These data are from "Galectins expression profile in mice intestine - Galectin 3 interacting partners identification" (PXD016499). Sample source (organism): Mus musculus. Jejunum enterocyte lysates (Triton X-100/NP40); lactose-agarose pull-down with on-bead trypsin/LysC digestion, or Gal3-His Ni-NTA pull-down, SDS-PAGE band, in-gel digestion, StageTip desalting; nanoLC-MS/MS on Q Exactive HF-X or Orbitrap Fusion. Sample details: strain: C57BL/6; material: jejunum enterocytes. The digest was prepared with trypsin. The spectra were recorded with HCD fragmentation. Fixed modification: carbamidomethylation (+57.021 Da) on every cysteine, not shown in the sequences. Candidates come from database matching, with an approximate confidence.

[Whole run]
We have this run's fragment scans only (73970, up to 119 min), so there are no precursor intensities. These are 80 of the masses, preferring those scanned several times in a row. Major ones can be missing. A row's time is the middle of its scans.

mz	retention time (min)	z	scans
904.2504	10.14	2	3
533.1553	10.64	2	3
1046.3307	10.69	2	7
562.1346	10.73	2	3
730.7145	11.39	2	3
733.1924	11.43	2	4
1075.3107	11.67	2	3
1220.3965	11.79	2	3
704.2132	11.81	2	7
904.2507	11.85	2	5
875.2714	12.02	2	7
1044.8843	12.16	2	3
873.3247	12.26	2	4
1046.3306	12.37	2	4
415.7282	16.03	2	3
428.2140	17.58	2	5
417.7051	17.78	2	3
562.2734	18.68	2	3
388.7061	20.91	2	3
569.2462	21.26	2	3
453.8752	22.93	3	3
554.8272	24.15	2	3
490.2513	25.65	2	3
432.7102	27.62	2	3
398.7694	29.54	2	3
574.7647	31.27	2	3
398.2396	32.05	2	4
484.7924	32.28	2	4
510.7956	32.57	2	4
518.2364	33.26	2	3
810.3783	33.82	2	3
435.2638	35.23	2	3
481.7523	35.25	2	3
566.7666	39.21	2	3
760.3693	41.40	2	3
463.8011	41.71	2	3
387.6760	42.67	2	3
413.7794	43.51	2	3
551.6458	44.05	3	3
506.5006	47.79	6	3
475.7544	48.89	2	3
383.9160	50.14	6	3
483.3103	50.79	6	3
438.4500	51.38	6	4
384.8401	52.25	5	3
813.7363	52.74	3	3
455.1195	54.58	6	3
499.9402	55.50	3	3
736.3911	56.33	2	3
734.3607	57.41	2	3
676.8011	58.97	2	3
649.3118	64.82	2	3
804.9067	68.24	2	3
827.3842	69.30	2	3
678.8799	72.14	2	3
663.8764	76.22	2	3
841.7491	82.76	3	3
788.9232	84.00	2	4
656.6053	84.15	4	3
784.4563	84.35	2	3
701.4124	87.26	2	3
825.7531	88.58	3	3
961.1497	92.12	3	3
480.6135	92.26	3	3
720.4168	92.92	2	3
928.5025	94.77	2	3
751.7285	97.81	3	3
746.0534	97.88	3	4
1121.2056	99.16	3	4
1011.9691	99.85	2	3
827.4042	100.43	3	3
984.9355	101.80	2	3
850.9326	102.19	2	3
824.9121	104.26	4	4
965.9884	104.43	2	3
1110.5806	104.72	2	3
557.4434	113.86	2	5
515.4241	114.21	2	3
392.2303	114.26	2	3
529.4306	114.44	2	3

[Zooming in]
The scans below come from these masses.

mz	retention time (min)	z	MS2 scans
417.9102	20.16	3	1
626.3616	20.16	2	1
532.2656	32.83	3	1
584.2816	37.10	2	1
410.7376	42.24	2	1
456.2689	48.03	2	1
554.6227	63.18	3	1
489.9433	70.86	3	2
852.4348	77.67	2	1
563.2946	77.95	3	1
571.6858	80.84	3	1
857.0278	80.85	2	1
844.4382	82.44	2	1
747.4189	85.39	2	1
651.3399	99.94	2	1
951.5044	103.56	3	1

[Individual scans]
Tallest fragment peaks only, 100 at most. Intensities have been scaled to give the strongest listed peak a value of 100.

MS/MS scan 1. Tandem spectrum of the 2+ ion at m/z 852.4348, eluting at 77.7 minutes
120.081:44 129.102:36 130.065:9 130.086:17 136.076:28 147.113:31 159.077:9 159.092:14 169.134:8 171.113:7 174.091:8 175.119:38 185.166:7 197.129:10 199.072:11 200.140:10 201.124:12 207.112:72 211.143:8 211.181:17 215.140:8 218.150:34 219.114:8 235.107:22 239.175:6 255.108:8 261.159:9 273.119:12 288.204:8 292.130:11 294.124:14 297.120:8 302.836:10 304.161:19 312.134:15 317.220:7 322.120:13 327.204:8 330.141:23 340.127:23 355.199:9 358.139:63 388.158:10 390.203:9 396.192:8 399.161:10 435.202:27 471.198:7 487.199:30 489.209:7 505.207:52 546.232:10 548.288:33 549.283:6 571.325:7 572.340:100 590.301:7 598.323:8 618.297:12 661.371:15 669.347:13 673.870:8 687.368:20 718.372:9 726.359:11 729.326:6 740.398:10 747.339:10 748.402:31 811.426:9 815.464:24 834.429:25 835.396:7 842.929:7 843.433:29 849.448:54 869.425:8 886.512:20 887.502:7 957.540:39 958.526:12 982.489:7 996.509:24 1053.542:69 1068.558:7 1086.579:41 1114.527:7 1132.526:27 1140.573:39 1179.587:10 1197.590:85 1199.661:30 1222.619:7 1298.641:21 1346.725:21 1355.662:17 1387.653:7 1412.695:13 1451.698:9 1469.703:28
Likeliest peptide: [+42.0106]-EWFLEAAKDPSAVAK - fairly high
Peaks accounted for:
m/z 572.340: y6
m/z 358.139: b2
m/z 505.207: b3
m/z 120.081: imm(F)
m/z 1086.579: y11
m/z 957.540: y10
m/z 129.102: y1-H2O
m/z 218.150: y2
m/z 147.113: y1
m/z 487.199: b3-H2O
m/z 1199.661: y12
m/z 843.433: prec-H2O 2+
m/z 1469.703: b13-NH3
m/z 1132.526: b9
m/z 815.464: y8
m/z 340.127: b2-H2O
m/z 330.141: a2
m/z 1346.725: y13
m/z 687.368: y7
m/z 886.512: y9
m/z 130.086: y1-NH3
m/z 159.092: imm(W)
m/z 669.347: y7-H2O
m/z 201.124: y2-NH3
m/z 618.297: b4
m/z 747.339: b5
m/z 200.140: y2-H2O
m/z 261.159: internal-FL
m/z 159.077: internal-SA
m/z 355.199: internal-PSAV
m/z 390.203: internal-FLE
m/z 673.870: y13 2+
m/z 590.301: a4
m/z 317.220: y3
m/z 171.113: internal-AV
m/z 1068.558: y11-H2O
m/z 1114.527: b9-H2O
m/z 1387.653: b12
m/z 729.326: b5-H2O

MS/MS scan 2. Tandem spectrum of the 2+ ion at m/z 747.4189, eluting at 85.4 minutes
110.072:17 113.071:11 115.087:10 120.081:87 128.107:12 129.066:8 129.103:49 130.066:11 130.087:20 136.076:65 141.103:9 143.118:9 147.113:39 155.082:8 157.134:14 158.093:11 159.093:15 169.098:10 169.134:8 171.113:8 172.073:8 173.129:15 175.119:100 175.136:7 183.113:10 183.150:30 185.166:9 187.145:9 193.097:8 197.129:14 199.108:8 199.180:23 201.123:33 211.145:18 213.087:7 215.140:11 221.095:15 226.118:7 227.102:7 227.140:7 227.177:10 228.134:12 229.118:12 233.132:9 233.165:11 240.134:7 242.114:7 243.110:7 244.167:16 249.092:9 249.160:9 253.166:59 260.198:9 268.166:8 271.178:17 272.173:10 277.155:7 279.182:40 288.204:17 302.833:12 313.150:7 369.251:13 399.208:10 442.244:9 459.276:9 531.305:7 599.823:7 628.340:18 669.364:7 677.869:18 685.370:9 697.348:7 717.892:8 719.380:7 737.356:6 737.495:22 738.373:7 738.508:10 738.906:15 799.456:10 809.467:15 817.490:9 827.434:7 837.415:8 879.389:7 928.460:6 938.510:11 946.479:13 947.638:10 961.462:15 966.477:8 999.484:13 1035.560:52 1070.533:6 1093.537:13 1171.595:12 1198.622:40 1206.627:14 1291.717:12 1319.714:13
Likeliest peptide: [+26.0157]-IRYPENFFLLR - fairly high
Peaks accounted for:
m/z 175.119: y1
m/z 120.081: imm(F)
m/z 136.076: imm(Y)
m/z 1035.560: y8
m/z 1198.622: y9
m/z 279.182: b2-NH3
m/z 677.869: y10 2+
m/z 288.204: y2
m/z 271.178: y2-NH3
m/z 809.467: y6
m/z 738.906: prec-NH3 2+
m/z 1206.627: b9
m/z 946.479: b7
m/z 1319.714: b10
m/z 1093.537: b8
m/z 1291.717: a10
m/z 158.093: y1-NH3
m/z 938.510: y7
m/z 459.276: b3
m/z 442.244: b3-NH3
m/z 685.370: b5
m/z 669.364: y10-NH3 2+
m/z 599.823: y9 2+
m/z 928.460: b7-H2O

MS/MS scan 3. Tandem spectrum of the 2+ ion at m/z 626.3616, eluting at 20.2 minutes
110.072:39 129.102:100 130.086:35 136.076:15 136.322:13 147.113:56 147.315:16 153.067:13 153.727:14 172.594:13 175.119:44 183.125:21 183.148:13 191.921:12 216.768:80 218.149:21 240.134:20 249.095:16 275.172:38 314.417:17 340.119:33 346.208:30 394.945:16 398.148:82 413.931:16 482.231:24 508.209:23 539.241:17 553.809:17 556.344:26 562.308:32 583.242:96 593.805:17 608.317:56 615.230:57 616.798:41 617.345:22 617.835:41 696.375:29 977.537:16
Likeliest peptide: [+26.0157]-RAQGEKPLAGAK - medium
Peaks accounted for:
m/z 129.102: y1-H2O
m/z 147.113: y1
m/z 275.172: y3
m/z 130.086: y1-NH3
m/z 346.208: y4
m/z 696.375: b6
m/z 556.344: y6
m/z 183.125: b1
m/z 218.149: y2
m/z 977.537: b9

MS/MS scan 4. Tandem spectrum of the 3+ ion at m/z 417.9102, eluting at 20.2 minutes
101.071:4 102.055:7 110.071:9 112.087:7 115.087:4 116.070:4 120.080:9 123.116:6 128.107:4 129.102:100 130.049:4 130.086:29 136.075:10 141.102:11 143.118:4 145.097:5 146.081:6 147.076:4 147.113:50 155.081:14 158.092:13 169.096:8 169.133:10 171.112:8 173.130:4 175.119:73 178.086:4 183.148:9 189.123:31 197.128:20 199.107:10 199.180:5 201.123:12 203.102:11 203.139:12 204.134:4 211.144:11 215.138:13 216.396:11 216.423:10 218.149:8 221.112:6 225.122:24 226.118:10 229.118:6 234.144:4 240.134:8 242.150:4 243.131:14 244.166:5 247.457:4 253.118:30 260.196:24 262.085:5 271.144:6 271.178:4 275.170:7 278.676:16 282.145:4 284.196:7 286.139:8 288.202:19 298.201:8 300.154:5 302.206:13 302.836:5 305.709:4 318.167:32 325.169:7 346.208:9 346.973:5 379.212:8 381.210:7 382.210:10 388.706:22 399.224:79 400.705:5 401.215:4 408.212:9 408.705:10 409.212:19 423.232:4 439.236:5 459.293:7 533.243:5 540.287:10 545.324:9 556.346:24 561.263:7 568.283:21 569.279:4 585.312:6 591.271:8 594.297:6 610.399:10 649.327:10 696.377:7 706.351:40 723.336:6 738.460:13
Likeliest peptide: [+26.0157]-RAQGEKPLAGAK - medium
Peaks accounted for:
m/z 129.102: y1-H2O
m/z 147.113: y1
m/z 130.086: y1-NH3
m/z 556.346: y6
m/z 388.706: b7-NH3 2+
m/z 568.283: b5
m/z 278.676: y6 2+
m/z 201.123: y2-NH3
m/z 540.287: a5
m/z 346.208: y4
m/z 218.149: y2
m/z 275.170: y3
m/z 459.293: y5
m/z 696.377: b6
m/z 112.087: imm(R-NH3)
m/z 102.055: imm(E)
m/z 439.236: b4
m/z 101.071: imm(Q)

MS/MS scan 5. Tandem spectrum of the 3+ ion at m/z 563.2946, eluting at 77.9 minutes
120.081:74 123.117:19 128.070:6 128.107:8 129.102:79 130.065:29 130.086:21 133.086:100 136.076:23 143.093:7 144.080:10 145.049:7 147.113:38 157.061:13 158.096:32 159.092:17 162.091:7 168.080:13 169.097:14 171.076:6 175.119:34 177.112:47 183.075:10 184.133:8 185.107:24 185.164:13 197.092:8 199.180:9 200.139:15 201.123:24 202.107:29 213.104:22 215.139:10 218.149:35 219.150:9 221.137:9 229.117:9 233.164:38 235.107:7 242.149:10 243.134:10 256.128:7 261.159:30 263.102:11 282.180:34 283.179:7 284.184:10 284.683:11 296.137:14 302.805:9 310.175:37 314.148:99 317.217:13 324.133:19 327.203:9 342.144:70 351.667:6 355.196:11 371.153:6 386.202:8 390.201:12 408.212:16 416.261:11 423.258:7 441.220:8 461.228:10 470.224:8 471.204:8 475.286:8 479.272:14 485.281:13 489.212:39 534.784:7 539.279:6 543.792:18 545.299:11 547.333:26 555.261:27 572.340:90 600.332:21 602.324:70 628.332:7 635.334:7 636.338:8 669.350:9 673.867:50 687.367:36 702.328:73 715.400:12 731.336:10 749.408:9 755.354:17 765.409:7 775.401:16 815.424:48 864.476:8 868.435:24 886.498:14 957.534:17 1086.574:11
Relative to scan 1, the neutral mass is about 15.99 Da lighter. Recurring here: that scan's y2, y3, y6, y7, y9, y10, y11 and y13 2+. Shifted by that mass: scan 1's b2 to 342.144, b3 to 489.212, b5 to 731.336.
Likeliest peptide: [+26.0157]-EWFLEAAKDPSAVAK - fairly high
Peaks accounted for:
m/z 314.148: a2
m/z 572.340: y6
m/z 129.102: y1-H2O
m/z 120.081: imm(F)
m/z 342.144: b2
m/z 673.867: y13 2+
m/z 489.212: b3
m/z 147.113: y1
m/z 687.367: y7
m/z 218.149: y2
m/z 201.123: y2-NH3
m/z 130.086: y1-NH3
m/z 600.332: y12 2+
m/z 324.133: b2-H2O
m/z 543.792: y11 2+
m/z 159.092: imm(W)
m/z 957.534: y10
m/z 200.139: y2-H2O
m/z 886.498: y9
m/z 479.272: y10 2+
m/z 317.217: y3
m/z 390.201: internal-FLE
m/z 355.196: internal-PSAV
m/z 1086.574: y11
m/z 731.336: b5
m/z 242.149: internal-AVA
m/z 669.350: y7-H2O
m/z 386.202: internal-AAKD
m/z 471.204: b3-H2O
m/z 475.286: y5
m/z 534.784: y11-H2O 2+
m/z 256.128: internal-PSA
m/z 371.153: internal-DPSA
m/z 128.070: a1

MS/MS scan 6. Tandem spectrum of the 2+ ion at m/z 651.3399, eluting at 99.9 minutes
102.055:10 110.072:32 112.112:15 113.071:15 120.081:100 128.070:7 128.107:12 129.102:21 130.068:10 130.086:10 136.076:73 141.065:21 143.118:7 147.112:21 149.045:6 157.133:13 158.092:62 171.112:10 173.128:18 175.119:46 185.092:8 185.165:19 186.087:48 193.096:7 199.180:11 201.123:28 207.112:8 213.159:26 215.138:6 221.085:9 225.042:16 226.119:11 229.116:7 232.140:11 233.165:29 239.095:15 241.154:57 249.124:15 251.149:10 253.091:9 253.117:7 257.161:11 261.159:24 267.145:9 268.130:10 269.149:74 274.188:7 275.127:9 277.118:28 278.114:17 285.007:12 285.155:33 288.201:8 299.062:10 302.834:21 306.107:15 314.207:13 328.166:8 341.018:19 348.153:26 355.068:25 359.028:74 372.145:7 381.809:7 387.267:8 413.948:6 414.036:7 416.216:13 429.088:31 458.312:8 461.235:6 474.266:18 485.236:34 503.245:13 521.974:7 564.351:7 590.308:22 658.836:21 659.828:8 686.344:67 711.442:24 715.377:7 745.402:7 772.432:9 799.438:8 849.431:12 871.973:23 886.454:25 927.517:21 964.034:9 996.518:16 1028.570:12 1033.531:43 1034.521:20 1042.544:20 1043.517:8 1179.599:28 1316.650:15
Likeliest peptide: [+26.0157]-IEFSLPDLEGR - fairly high
Peaks accounted for:
m/z 120.081: imm(F)
m/z 269.149: b2
m/z 686.344: y6
m/z 158.092: y1-NH3
m/z 241.154: a2
m/z 175.119: y1
m/z 1033.531: y9
m/z 485.236: b4-H2O
m/z 886.454: y8
m/z 474.266: y4
m/z 112.112: a1
m/z 503.245: b4
m/z 416.216: b3
m/z 232.140: y2
m/z 102.055: imm(E)
m/z 799.438: y7

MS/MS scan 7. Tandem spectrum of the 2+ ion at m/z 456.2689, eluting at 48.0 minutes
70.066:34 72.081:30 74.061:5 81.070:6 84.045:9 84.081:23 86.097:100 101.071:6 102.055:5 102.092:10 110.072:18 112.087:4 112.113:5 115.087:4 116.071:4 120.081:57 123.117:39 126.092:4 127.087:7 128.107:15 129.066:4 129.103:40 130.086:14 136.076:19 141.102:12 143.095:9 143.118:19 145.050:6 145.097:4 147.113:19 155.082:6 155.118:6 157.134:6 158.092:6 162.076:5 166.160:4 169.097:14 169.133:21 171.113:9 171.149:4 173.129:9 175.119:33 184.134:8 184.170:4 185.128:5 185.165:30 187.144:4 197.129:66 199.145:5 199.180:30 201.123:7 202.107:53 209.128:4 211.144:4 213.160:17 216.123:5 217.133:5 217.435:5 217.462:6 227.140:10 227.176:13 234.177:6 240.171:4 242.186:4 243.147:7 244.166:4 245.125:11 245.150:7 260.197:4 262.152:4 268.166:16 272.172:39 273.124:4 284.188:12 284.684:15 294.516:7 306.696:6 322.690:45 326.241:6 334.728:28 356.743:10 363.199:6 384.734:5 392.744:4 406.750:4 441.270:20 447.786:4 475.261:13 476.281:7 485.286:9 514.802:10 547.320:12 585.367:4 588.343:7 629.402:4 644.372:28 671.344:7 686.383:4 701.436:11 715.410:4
Likeliest peptide: [+26.0157]-LGAPALTSR - medium
Peaks accounted for:
m/z 86.097: imm(L/I)
m/z 197.129: b2
m/z 322.690: y6 2+
m/z 70.066: imm(P)
m/z 175.119: y1
m/z 644.372: y6
m/z 169.133: a2
m/z 268.166: b3
m/z 547.320: y5
m/z 245.125: y2-NH3
m/z 476.281: y4
m/z 363.199: y3
m/z 158.092: y1-NH3
m/z 112.113: a1
m/z 74.061: imm(T)
m/z 240.171: a3
m/z 715.410: y7
m/z 112.087: imm(R-NH3)
m/z 262.152: y2

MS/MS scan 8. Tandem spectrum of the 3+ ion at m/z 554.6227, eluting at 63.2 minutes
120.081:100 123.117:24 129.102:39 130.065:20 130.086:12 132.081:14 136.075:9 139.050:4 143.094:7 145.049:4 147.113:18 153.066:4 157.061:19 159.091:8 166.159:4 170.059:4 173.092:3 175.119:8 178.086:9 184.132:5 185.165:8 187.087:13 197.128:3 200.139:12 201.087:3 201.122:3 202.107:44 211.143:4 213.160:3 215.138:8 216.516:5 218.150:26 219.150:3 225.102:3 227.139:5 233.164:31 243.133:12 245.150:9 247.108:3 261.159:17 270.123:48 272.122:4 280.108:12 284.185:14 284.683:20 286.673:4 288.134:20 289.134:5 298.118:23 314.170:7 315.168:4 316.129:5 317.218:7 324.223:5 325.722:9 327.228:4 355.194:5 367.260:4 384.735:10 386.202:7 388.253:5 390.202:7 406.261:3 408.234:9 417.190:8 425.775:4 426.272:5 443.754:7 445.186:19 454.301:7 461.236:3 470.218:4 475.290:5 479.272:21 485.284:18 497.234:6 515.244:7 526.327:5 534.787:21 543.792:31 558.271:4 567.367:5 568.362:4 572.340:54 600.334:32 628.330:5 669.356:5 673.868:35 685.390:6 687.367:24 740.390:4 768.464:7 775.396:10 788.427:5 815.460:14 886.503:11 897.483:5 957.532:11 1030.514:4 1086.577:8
Against scan 5, this peptide measures about 26.02 Da lighter. Recurring here: scan 5's y7, y9, y10, y10 2+, y11, y11 2+, y12 2+ and y13 2+. Moved by the same mass: scan 5's b2 to 316.129.
Likeliest peptide: EWFLEAAKDPSAVAK - high
Peaks accounted for:
m/z 120.081: imm(F)
m/z 572.340: y6
m/z 129.102: y1-H2O
m/z 673.868: y13 2+
m/z 600.334: y12 2+
m/z 543.792: y11 2+
m/z 233.164: internal-FL-CO
m/z 218.150: y2
m/z 687.367: y7
m/z 298.118: b2-H2O
m/z 534.787: y11-H2O 2+
m/z 479.272: y10 2+
m/z 288.134: a2
m/z 445.186: b3-H2O
m/z 147.113: y1
m/z 261.159: internal-FL
m/z 815.460: y8
m/z 200.139: y2-H2O
m/z 130.086: y1-NH3
m/z 243.133: internal-LE
m/z 957.532: y10
m/z 886.503: y9
m/z 408.234: y8 2+
m/z 1086.577: y11
m/z 159.091: imm(W)
m/z 215.138: internal-LE-CO
m/z 390.202: internal-FLE
m/z 314.170: internal-LEA
m/z 443.754: y9 2+
m/z 317.218: y3
m/z 386.202: internal-AAKD
m/z 316.129: b2
m/z 669.356: y7-H2O
m/z 388.253: y4
m/z 475.290: y5
m/z 286.673: y6 2+
m/z 272.122: internal-EAA
m/z 315.168: internal-AKD
m/z 558.271: b4-H2O
m/z 461.236: internal-FLEA
m/z 201.122: y2-NH3
m/z 201.087: internal-EA
m/z 173.092: internal-EA-CO

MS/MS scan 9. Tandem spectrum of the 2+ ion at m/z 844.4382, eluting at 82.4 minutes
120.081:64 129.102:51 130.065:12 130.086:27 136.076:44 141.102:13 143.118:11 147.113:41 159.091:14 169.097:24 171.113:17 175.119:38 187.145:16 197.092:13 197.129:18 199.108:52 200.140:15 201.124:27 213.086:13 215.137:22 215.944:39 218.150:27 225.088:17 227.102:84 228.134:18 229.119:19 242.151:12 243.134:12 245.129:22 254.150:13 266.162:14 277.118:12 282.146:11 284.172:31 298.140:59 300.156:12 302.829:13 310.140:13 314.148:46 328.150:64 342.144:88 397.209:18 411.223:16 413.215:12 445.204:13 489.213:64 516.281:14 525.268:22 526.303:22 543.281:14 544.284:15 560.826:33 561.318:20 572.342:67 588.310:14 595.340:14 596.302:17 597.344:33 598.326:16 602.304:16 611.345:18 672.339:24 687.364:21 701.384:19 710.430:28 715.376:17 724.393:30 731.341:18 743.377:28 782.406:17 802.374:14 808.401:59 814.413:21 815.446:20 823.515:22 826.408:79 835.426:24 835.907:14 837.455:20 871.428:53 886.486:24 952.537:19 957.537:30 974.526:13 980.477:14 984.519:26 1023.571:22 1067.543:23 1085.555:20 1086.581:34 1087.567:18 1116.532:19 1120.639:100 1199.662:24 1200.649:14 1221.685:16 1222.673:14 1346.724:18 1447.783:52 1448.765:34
Same neutral mass as scan 5, at another charge, but 4 min later. Recurring here: scan 5's b5, y1, y2, y6, y7, y9, y10 and y11.
Likeliest peptide: [+26.0157]-EWFLEAAKDPSAVAK - fairly high
Peaks accounted for:
m/z 342.144: b2
m/z 572.342: y6
m/z 489.213: b3
m/z 120.081: imm(F)
m/z 129.102: y1-H2O
m/z 314.148: a2
m/z 147.113: y1
m/z 1086.581: y11
m/z 957.537: y10
m/z 218.150: y2
m/z 201.124: y2-NH3
m/z 130.086: y1-NH3
m/z 1199.662: y12
m/z 886.486: y9
m/z 835.426: prec-H2O 2+
m/z 687.364: y7
m/z 815.446: y8
m/z 1116.532: b9
m/z 1346.724: y13
m/z 731.341: b5
m/z 602.304: b4
m/z 200.140: y2-H2O
m/z 802.374: b6
m/z 159.091: imm(W)
m/z 242.151: internal-AVA

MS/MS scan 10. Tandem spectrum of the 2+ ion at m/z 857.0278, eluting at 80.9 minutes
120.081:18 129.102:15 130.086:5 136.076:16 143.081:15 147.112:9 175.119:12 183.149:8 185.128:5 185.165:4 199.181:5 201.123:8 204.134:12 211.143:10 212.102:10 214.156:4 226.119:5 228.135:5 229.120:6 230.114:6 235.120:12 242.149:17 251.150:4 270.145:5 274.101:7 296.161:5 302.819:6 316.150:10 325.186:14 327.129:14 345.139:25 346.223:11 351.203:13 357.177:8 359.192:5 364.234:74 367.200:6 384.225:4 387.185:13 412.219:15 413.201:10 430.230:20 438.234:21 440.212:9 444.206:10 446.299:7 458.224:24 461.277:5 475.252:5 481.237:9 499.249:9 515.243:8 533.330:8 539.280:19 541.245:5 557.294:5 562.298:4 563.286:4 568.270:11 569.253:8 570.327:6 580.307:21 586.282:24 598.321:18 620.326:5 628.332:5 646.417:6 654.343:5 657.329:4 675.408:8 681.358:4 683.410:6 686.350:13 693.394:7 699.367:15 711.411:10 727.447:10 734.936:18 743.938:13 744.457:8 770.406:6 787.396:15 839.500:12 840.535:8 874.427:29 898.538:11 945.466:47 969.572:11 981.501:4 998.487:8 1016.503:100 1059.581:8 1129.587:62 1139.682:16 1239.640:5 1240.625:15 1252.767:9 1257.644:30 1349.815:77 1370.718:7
Likeliest peptide: LLHPLGIELPLQTLR - high
Peaks accounted for:
m/z 1349.815: y12
m/z 364.234: b3
m/z 734.936: y13-H2O 2+
m/z 1139.682: y10
m/z 743.938: y13 2+
m/z 175.119: y1
m/z 969.572: y8
m/z 346.223: b3-H2O
m/z 727.447: y6
m/z 1252.767: y11
m/z 675.408: y12 2+
m/z 840.535: y7
m/z 533.330: b10-H2O 2+
m/z 199.181: a2

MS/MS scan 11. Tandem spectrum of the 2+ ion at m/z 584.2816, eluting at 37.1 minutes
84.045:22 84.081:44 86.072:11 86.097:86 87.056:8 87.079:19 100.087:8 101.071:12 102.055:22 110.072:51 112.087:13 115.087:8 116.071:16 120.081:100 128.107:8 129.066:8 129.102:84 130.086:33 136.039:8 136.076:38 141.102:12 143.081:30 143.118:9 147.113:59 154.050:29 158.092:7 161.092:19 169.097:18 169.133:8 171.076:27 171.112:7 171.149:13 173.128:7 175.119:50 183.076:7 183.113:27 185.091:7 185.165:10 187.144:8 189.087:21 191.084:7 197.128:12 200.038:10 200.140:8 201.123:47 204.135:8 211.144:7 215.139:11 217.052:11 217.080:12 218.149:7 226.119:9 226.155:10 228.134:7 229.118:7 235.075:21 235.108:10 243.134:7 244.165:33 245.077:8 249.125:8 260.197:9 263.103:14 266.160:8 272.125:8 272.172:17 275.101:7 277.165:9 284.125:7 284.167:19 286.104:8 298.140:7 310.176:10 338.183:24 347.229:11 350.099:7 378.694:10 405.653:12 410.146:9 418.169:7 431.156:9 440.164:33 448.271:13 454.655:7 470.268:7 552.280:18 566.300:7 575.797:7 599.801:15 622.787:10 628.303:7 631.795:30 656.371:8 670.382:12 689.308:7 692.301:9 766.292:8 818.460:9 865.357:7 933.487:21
Likeliest peptide: SM[+15.9949]DEQLTSLK - high
Peaks accounted for:
m/z 86.097: imm(L/I)
m/z 129.102: y1-H2O
m/z 147.113: y1
m/z 84.081: imm(K-NH3)
m/z 130.086: y1-NH3
m/z 171.076: b2-CH4SO
m/z 84.045: imm(E-H2O)
m/z 102.055: imm(E)
m/z 933.487: y8
m/z 235.075: b2
m/z 552.280: prec-CH4SO 2+
m/z 448.271: y4
m/z 101.071: imm(Q)
m/z 347.229: y3
m/z 818.460: y7
m/z 260.197: y2
m/z 286.104: b3-CH4SO
m/z 350.099: b3

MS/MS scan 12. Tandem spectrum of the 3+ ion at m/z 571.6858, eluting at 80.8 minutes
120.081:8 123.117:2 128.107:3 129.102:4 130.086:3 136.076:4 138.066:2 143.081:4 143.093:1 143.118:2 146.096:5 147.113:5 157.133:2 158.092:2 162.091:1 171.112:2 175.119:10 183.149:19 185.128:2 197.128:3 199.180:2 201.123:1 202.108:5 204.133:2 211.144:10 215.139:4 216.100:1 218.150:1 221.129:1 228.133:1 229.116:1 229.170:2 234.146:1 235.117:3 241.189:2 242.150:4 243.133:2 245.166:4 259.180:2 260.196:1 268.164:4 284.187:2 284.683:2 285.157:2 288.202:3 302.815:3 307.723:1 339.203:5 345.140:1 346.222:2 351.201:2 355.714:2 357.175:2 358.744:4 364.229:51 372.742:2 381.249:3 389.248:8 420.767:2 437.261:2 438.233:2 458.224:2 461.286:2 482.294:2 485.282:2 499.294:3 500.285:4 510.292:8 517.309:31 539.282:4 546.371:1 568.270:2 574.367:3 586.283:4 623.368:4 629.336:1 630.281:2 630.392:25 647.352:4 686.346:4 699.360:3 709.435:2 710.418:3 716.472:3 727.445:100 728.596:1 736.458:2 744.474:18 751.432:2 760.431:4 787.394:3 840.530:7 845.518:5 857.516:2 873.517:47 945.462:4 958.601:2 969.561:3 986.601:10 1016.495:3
The same neutral mass as scan 10, at another charge and at about the same time. Recurring here: that scan's b3, y1, y6, y7 and y8.
Likeliest peptide: LLHPLGIELPLQTLR - high
Peaks accounted for:
m/z 727.445: y6
m/z 364.229: b3
m/z 873.517: b8
m/z 517.309: y4
m/z 630.392: y5
m/z 183.149: internal-PL-CO
m/z 744.474: b7
m/z 175.119: y1
m/z 211.144: internal-PL
m/z 986.601: b9
m/z 510.292: internal-PLGIE
m/z 389.248: y3
m/z 840.530: y7
m/z 845.518: a8
m/z 339.203: internal-PLQ
m/z 500.285: y4-NH3
m/z 242.150: internal-LQ
m/z 215.139: internal-TL
m/z 268.164: internal-PLG
m/z 288.202: y2
m/z 574.367: b5
m/z 710.418: y6-NH3
m/z 969.561: y8
m/z 197.128: internal-TL-H2O
m/z 235.117: internal-HP
m/z 381.249: internal-PLGI
m/z 499.294: y4-H2O
m/z 958.601: a9
m/z 199.180: a2
m/z 143.118: internal-LG-CO
m/z 420.767: y7 2+
m/z 461.286: b4
m/z 437.261: b8 2+
m/z 158.092: y1-NH3
m/z 171.112: internal-LG
m/z 355.714: y6-NH3 2+
m/z 243.133: internal-IE
m/z 372.742: b7 2+
m/z 709.435: y6-H2O
m/z 346.222: b3-H2O
m/z 546.371: a5

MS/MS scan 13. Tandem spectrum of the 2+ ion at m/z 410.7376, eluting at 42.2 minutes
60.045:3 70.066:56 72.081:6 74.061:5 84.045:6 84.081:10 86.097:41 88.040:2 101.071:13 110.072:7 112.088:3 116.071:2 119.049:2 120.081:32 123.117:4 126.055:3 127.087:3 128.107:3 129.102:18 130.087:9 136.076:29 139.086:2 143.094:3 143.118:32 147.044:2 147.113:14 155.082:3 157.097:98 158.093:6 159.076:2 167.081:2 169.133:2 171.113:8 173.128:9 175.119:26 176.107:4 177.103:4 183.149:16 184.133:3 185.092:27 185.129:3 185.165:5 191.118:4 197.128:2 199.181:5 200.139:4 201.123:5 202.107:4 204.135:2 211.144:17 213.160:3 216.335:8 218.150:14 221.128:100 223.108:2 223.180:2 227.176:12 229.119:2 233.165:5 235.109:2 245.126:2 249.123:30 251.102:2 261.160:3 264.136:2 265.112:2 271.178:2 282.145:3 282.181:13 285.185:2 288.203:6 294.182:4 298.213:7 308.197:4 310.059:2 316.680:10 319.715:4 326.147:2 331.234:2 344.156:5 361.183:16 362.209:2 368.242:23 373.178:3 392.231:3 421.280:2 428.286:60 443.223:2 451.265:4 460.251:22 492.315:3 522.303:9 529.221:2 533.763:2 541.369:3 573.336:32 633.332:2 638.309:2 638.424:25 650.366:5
Likeliest peptide: GLQAYIR - high
Peaks accounted for:
m/z 86.097: imm(L/I)
m/z 143.118: a2
m/z 136.076: imm(Y)
m/z 175.119: y1
m/z 101.071: imm(Q)
m/z 522.303: y4
m/z 171.113: b2
m/z 84.045: imm(Q-NH3)
m/z 288.203: y2
m/z 158.093: y1-NH3
m/z 650.366: y5
m/z 451.265: y3
m/z 282.145: b3-NH3
m/z 112.088: imm(R-NH3)
m/z 633.332: y5-NH3
m/z 271.178: a3

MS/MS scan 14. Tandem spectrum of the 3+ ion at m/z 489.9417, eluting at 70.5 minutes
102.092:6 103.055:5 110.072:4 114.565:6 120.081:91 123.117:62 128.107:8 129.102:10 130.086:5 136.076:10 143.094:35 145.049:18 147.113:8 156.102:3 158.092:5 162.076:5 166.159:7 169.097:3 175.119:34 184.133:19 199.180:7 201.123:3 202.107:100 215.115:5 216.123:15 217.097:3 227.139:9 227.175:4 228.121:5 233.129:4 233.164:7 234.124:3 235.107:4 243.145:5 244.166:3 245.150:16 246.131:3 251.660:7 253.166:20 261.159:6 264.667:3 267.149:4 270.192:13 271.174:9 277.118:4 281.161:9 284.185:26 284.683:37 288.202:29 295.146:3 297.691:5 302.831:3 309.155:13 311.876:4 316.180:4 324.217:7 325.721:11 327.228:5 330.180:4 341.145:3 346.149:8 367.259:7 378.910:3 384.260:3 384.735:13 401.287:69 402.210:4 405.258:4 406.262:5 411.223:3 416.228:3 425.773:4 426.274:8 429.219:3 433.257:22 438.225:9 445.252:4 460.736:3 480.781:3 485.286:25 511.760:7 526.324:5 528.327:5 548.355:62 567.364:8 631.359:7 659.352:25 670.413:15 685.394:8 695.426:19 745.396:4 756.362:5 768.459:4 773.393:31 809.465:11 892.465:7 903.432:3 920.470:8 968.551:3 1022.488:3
Compared with scan 2, this peptide measures about 26.02 Da lighter. Recurring here: that scan's y1, y2 and y6. Moved by the same mass: scan 2's b3 to 433.257, b5 to 659.352, b7 to 920.470.
Likeliest peptide: IRYPENFFLLR - high
Peaks accounted for:
m/z 120.081: imm(F)
m/z 401.287: y3
m/z 548.355: y4
m/z 175.119: y1
m/z 773.393: b6
m/z 288.202: y2
m/z 659.352: b5
m/z 433.257: b3
m/z 253.166: b2-NH3
m/z 695.426: y5
m/z 270.192: b2
m/z 809.465: y6
m/z 136.076: imm(Y)
m/z 271.174: y2-NH3
m/z 920.470: b7
m/z 631.359: a5
m/z 892.465: a7
m/z 756.362: b6-NH3
m/z 158.092: y1-NH3
m/z 745.396: a6
m/z 405.258: a3
m/z 330.180: b5 2+
m/z 384.260: y3-NH3
m/z 460.736: b7 2+
m/z 416.228: b3-NH3
m/z 341.145: internal-PEN
m/z 903.432: b7-NH3

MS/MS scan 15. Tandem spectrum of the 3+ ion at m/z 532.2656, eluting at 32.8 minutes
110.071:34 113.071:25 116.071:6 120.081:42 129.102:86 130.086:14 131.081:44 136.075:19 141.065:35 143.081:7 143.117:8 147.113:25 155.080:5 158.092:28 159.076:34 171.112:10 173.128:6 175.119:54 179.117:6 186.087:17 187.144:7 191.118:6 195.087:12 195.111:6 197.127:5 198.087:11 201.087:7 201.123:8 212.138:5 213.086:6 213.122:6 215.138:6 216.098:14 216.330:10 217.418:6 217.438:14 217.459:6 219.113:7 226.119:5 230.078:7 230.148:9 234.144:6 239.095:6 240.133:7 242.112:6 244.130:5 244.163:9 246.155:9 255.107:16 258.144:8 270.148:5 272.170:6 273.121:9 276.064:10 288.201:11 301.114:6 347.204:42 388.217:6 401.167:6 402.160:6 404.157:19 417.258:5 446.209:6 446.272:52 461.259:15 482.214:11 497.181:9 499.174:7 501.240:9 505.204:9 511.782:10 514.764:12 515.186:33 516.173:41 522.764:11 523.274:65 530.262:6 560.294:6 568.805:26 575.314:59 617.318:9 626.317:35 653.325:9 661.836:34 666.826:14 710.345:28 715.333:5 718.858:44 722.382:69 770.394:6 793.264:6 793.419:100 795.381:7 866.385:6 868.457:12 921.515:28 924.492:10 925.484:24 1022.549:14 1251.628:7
Likeliest peptide: GTNADNTKAFEVTAR - high
Peaks accounted for:
m/z 793.419: y7
m/z 722.382: y6
m/z 575.314: y5
m/z 175.119: y1
m/z 446.272: y4
m/z 131.081: a2
m/z 718.858: y13 2+
m/z 120.081: imm(F)
m/z 347.204: y3
m/z 141.065: b2-H2O
m/z 626.317: y11 2+
m/z 159.076: b2
m/z 661.836: y12 2+
m/z 921.515: y8
m/z 158.092: y1-NH3
m/z 710.345: y13-NH3 2+
m/z 568.805: y10 2+
m/z 186.087: internal-NA
m/z 255.107: b3-H2O
m/z 461.259: y8 2+
m/z 1022.549: y9
m/z 216.098: internal-TN
m/z 198.087: internal-TN-H2O
m/z 511.782: y9 2+
m/z 653.325: y12-NH3 2+
m/z 230.148: internal-TK
m/z 273.121: b3
m/z 617.318: y11-H2O 2+
m/z 246.155: y2
m/z 201.123: internal-VT
m/z 230.078: internal-DN
m/z 1251.628: y11
m/z 219.113: internal-AF
m/z 173.128: internal-VT-CO
m/z 560.294: y10-NH3 2+
m/z 191.118: internal-AF-CO
m/z 301.114: internal-NAD
m/z 402.160: internal-TNAD
m/z 212.138: internal-TK-H2O

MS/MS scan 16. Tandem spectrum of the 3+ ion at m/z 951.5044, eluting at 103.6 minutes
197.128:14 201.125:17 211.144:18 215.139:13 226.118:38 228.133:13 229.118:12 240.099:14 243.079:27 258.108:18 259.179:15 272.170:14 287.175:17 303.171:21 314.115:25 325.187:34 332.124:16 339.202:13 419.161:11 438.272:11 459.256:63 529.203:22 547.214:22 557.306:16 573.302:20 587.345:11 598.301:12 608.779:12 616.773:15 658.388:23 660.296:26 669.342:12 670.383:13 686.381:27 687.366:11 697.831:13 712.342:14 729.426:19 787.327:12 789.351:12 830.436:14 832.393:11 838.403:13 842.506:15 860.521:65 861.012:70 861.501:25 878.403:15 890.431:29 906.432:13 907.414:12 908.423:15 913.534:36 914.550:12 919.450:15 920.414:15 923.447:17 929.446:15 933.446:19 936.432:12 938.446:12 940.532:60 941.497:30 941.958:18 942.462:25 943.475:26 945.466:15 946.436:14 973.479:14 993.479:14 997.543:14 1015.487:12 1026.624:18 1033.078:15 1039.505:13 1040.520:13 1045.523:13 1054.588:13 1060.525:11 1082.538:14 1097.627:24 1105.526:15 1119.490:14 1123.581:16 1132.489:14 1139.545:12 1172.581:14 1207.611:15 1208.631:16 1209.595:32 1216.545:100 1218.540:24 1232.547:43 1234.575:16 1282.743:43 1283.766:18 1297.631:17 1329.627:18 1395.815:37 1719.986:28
Likeliest peptide: [+42.0106]-MSASQLEALCPQVINAALALAAKPQSK - fairly high
Peaks accounted for:
m/z 860.521: y17 2+
m/z 459.256: y4
m/z 940.532: y18 2+
m/z 1282.743: y13
m/z 1395.815: y14
m/z 913.534: y9
m/z 325.187: internal-PQV
m/z 1719.986: y17
m/z 243.079: b2-H2O
m/z 660.296: b6
m/z 314.115: b3-H2O
m/z 658.388: y6
m/z 529.203: b5-H2O
m/z 547.214: b5
m/z 729.426: y7
m/z 1026.624: y10
m/z 332.124: b3
m/z 945.466: a9
m/z 842.506: y8
m/z 973.479: b9
m/z 789.351: b7
m/z 438.272: internal-PQVI
m/z 419.161: b4
m/z 587.345: y5

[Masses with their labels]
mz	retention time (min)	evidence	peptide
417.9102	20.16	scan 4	[+26.0157]-RAQGEKPLAGAK (uncertain)
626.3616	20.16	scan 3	[+26.0157]-RAQGEKPLAGAK (uncertain)
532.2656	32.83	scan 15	GTNADNTKAFEVTAR
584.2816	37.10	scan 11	SM[+15.9949]DEQLTSLK
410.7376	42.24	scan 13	GLQAYIR
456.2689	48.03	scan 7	[+26.0157]-LGAPALTSR (uncertain)
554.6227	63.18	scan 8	EWFLEAAKDPSAVAK
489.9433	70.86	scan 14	IRYPENFFLLR
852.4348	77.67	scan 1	[+42.0106]-EWFLEAAKDPSAVAK
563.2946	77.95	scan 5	[+26.0157]-EWFLEAAKDPSAVAK
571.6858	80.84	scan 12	LLHPLGIELPLQTLR
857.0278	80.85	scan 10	LLHPLGIELPLQTLR
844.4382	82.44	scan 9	[+26.0157]-EWFLEAAKDPSAVAK
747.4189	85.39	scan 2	[+26.0157]-IRYPENFFLLR
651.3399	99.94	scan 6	[+26.0157]-IEFSLPDLEGR
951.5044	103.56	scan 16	[+42.0106]-MSASQLEALCPQVINAALALAAKPQSK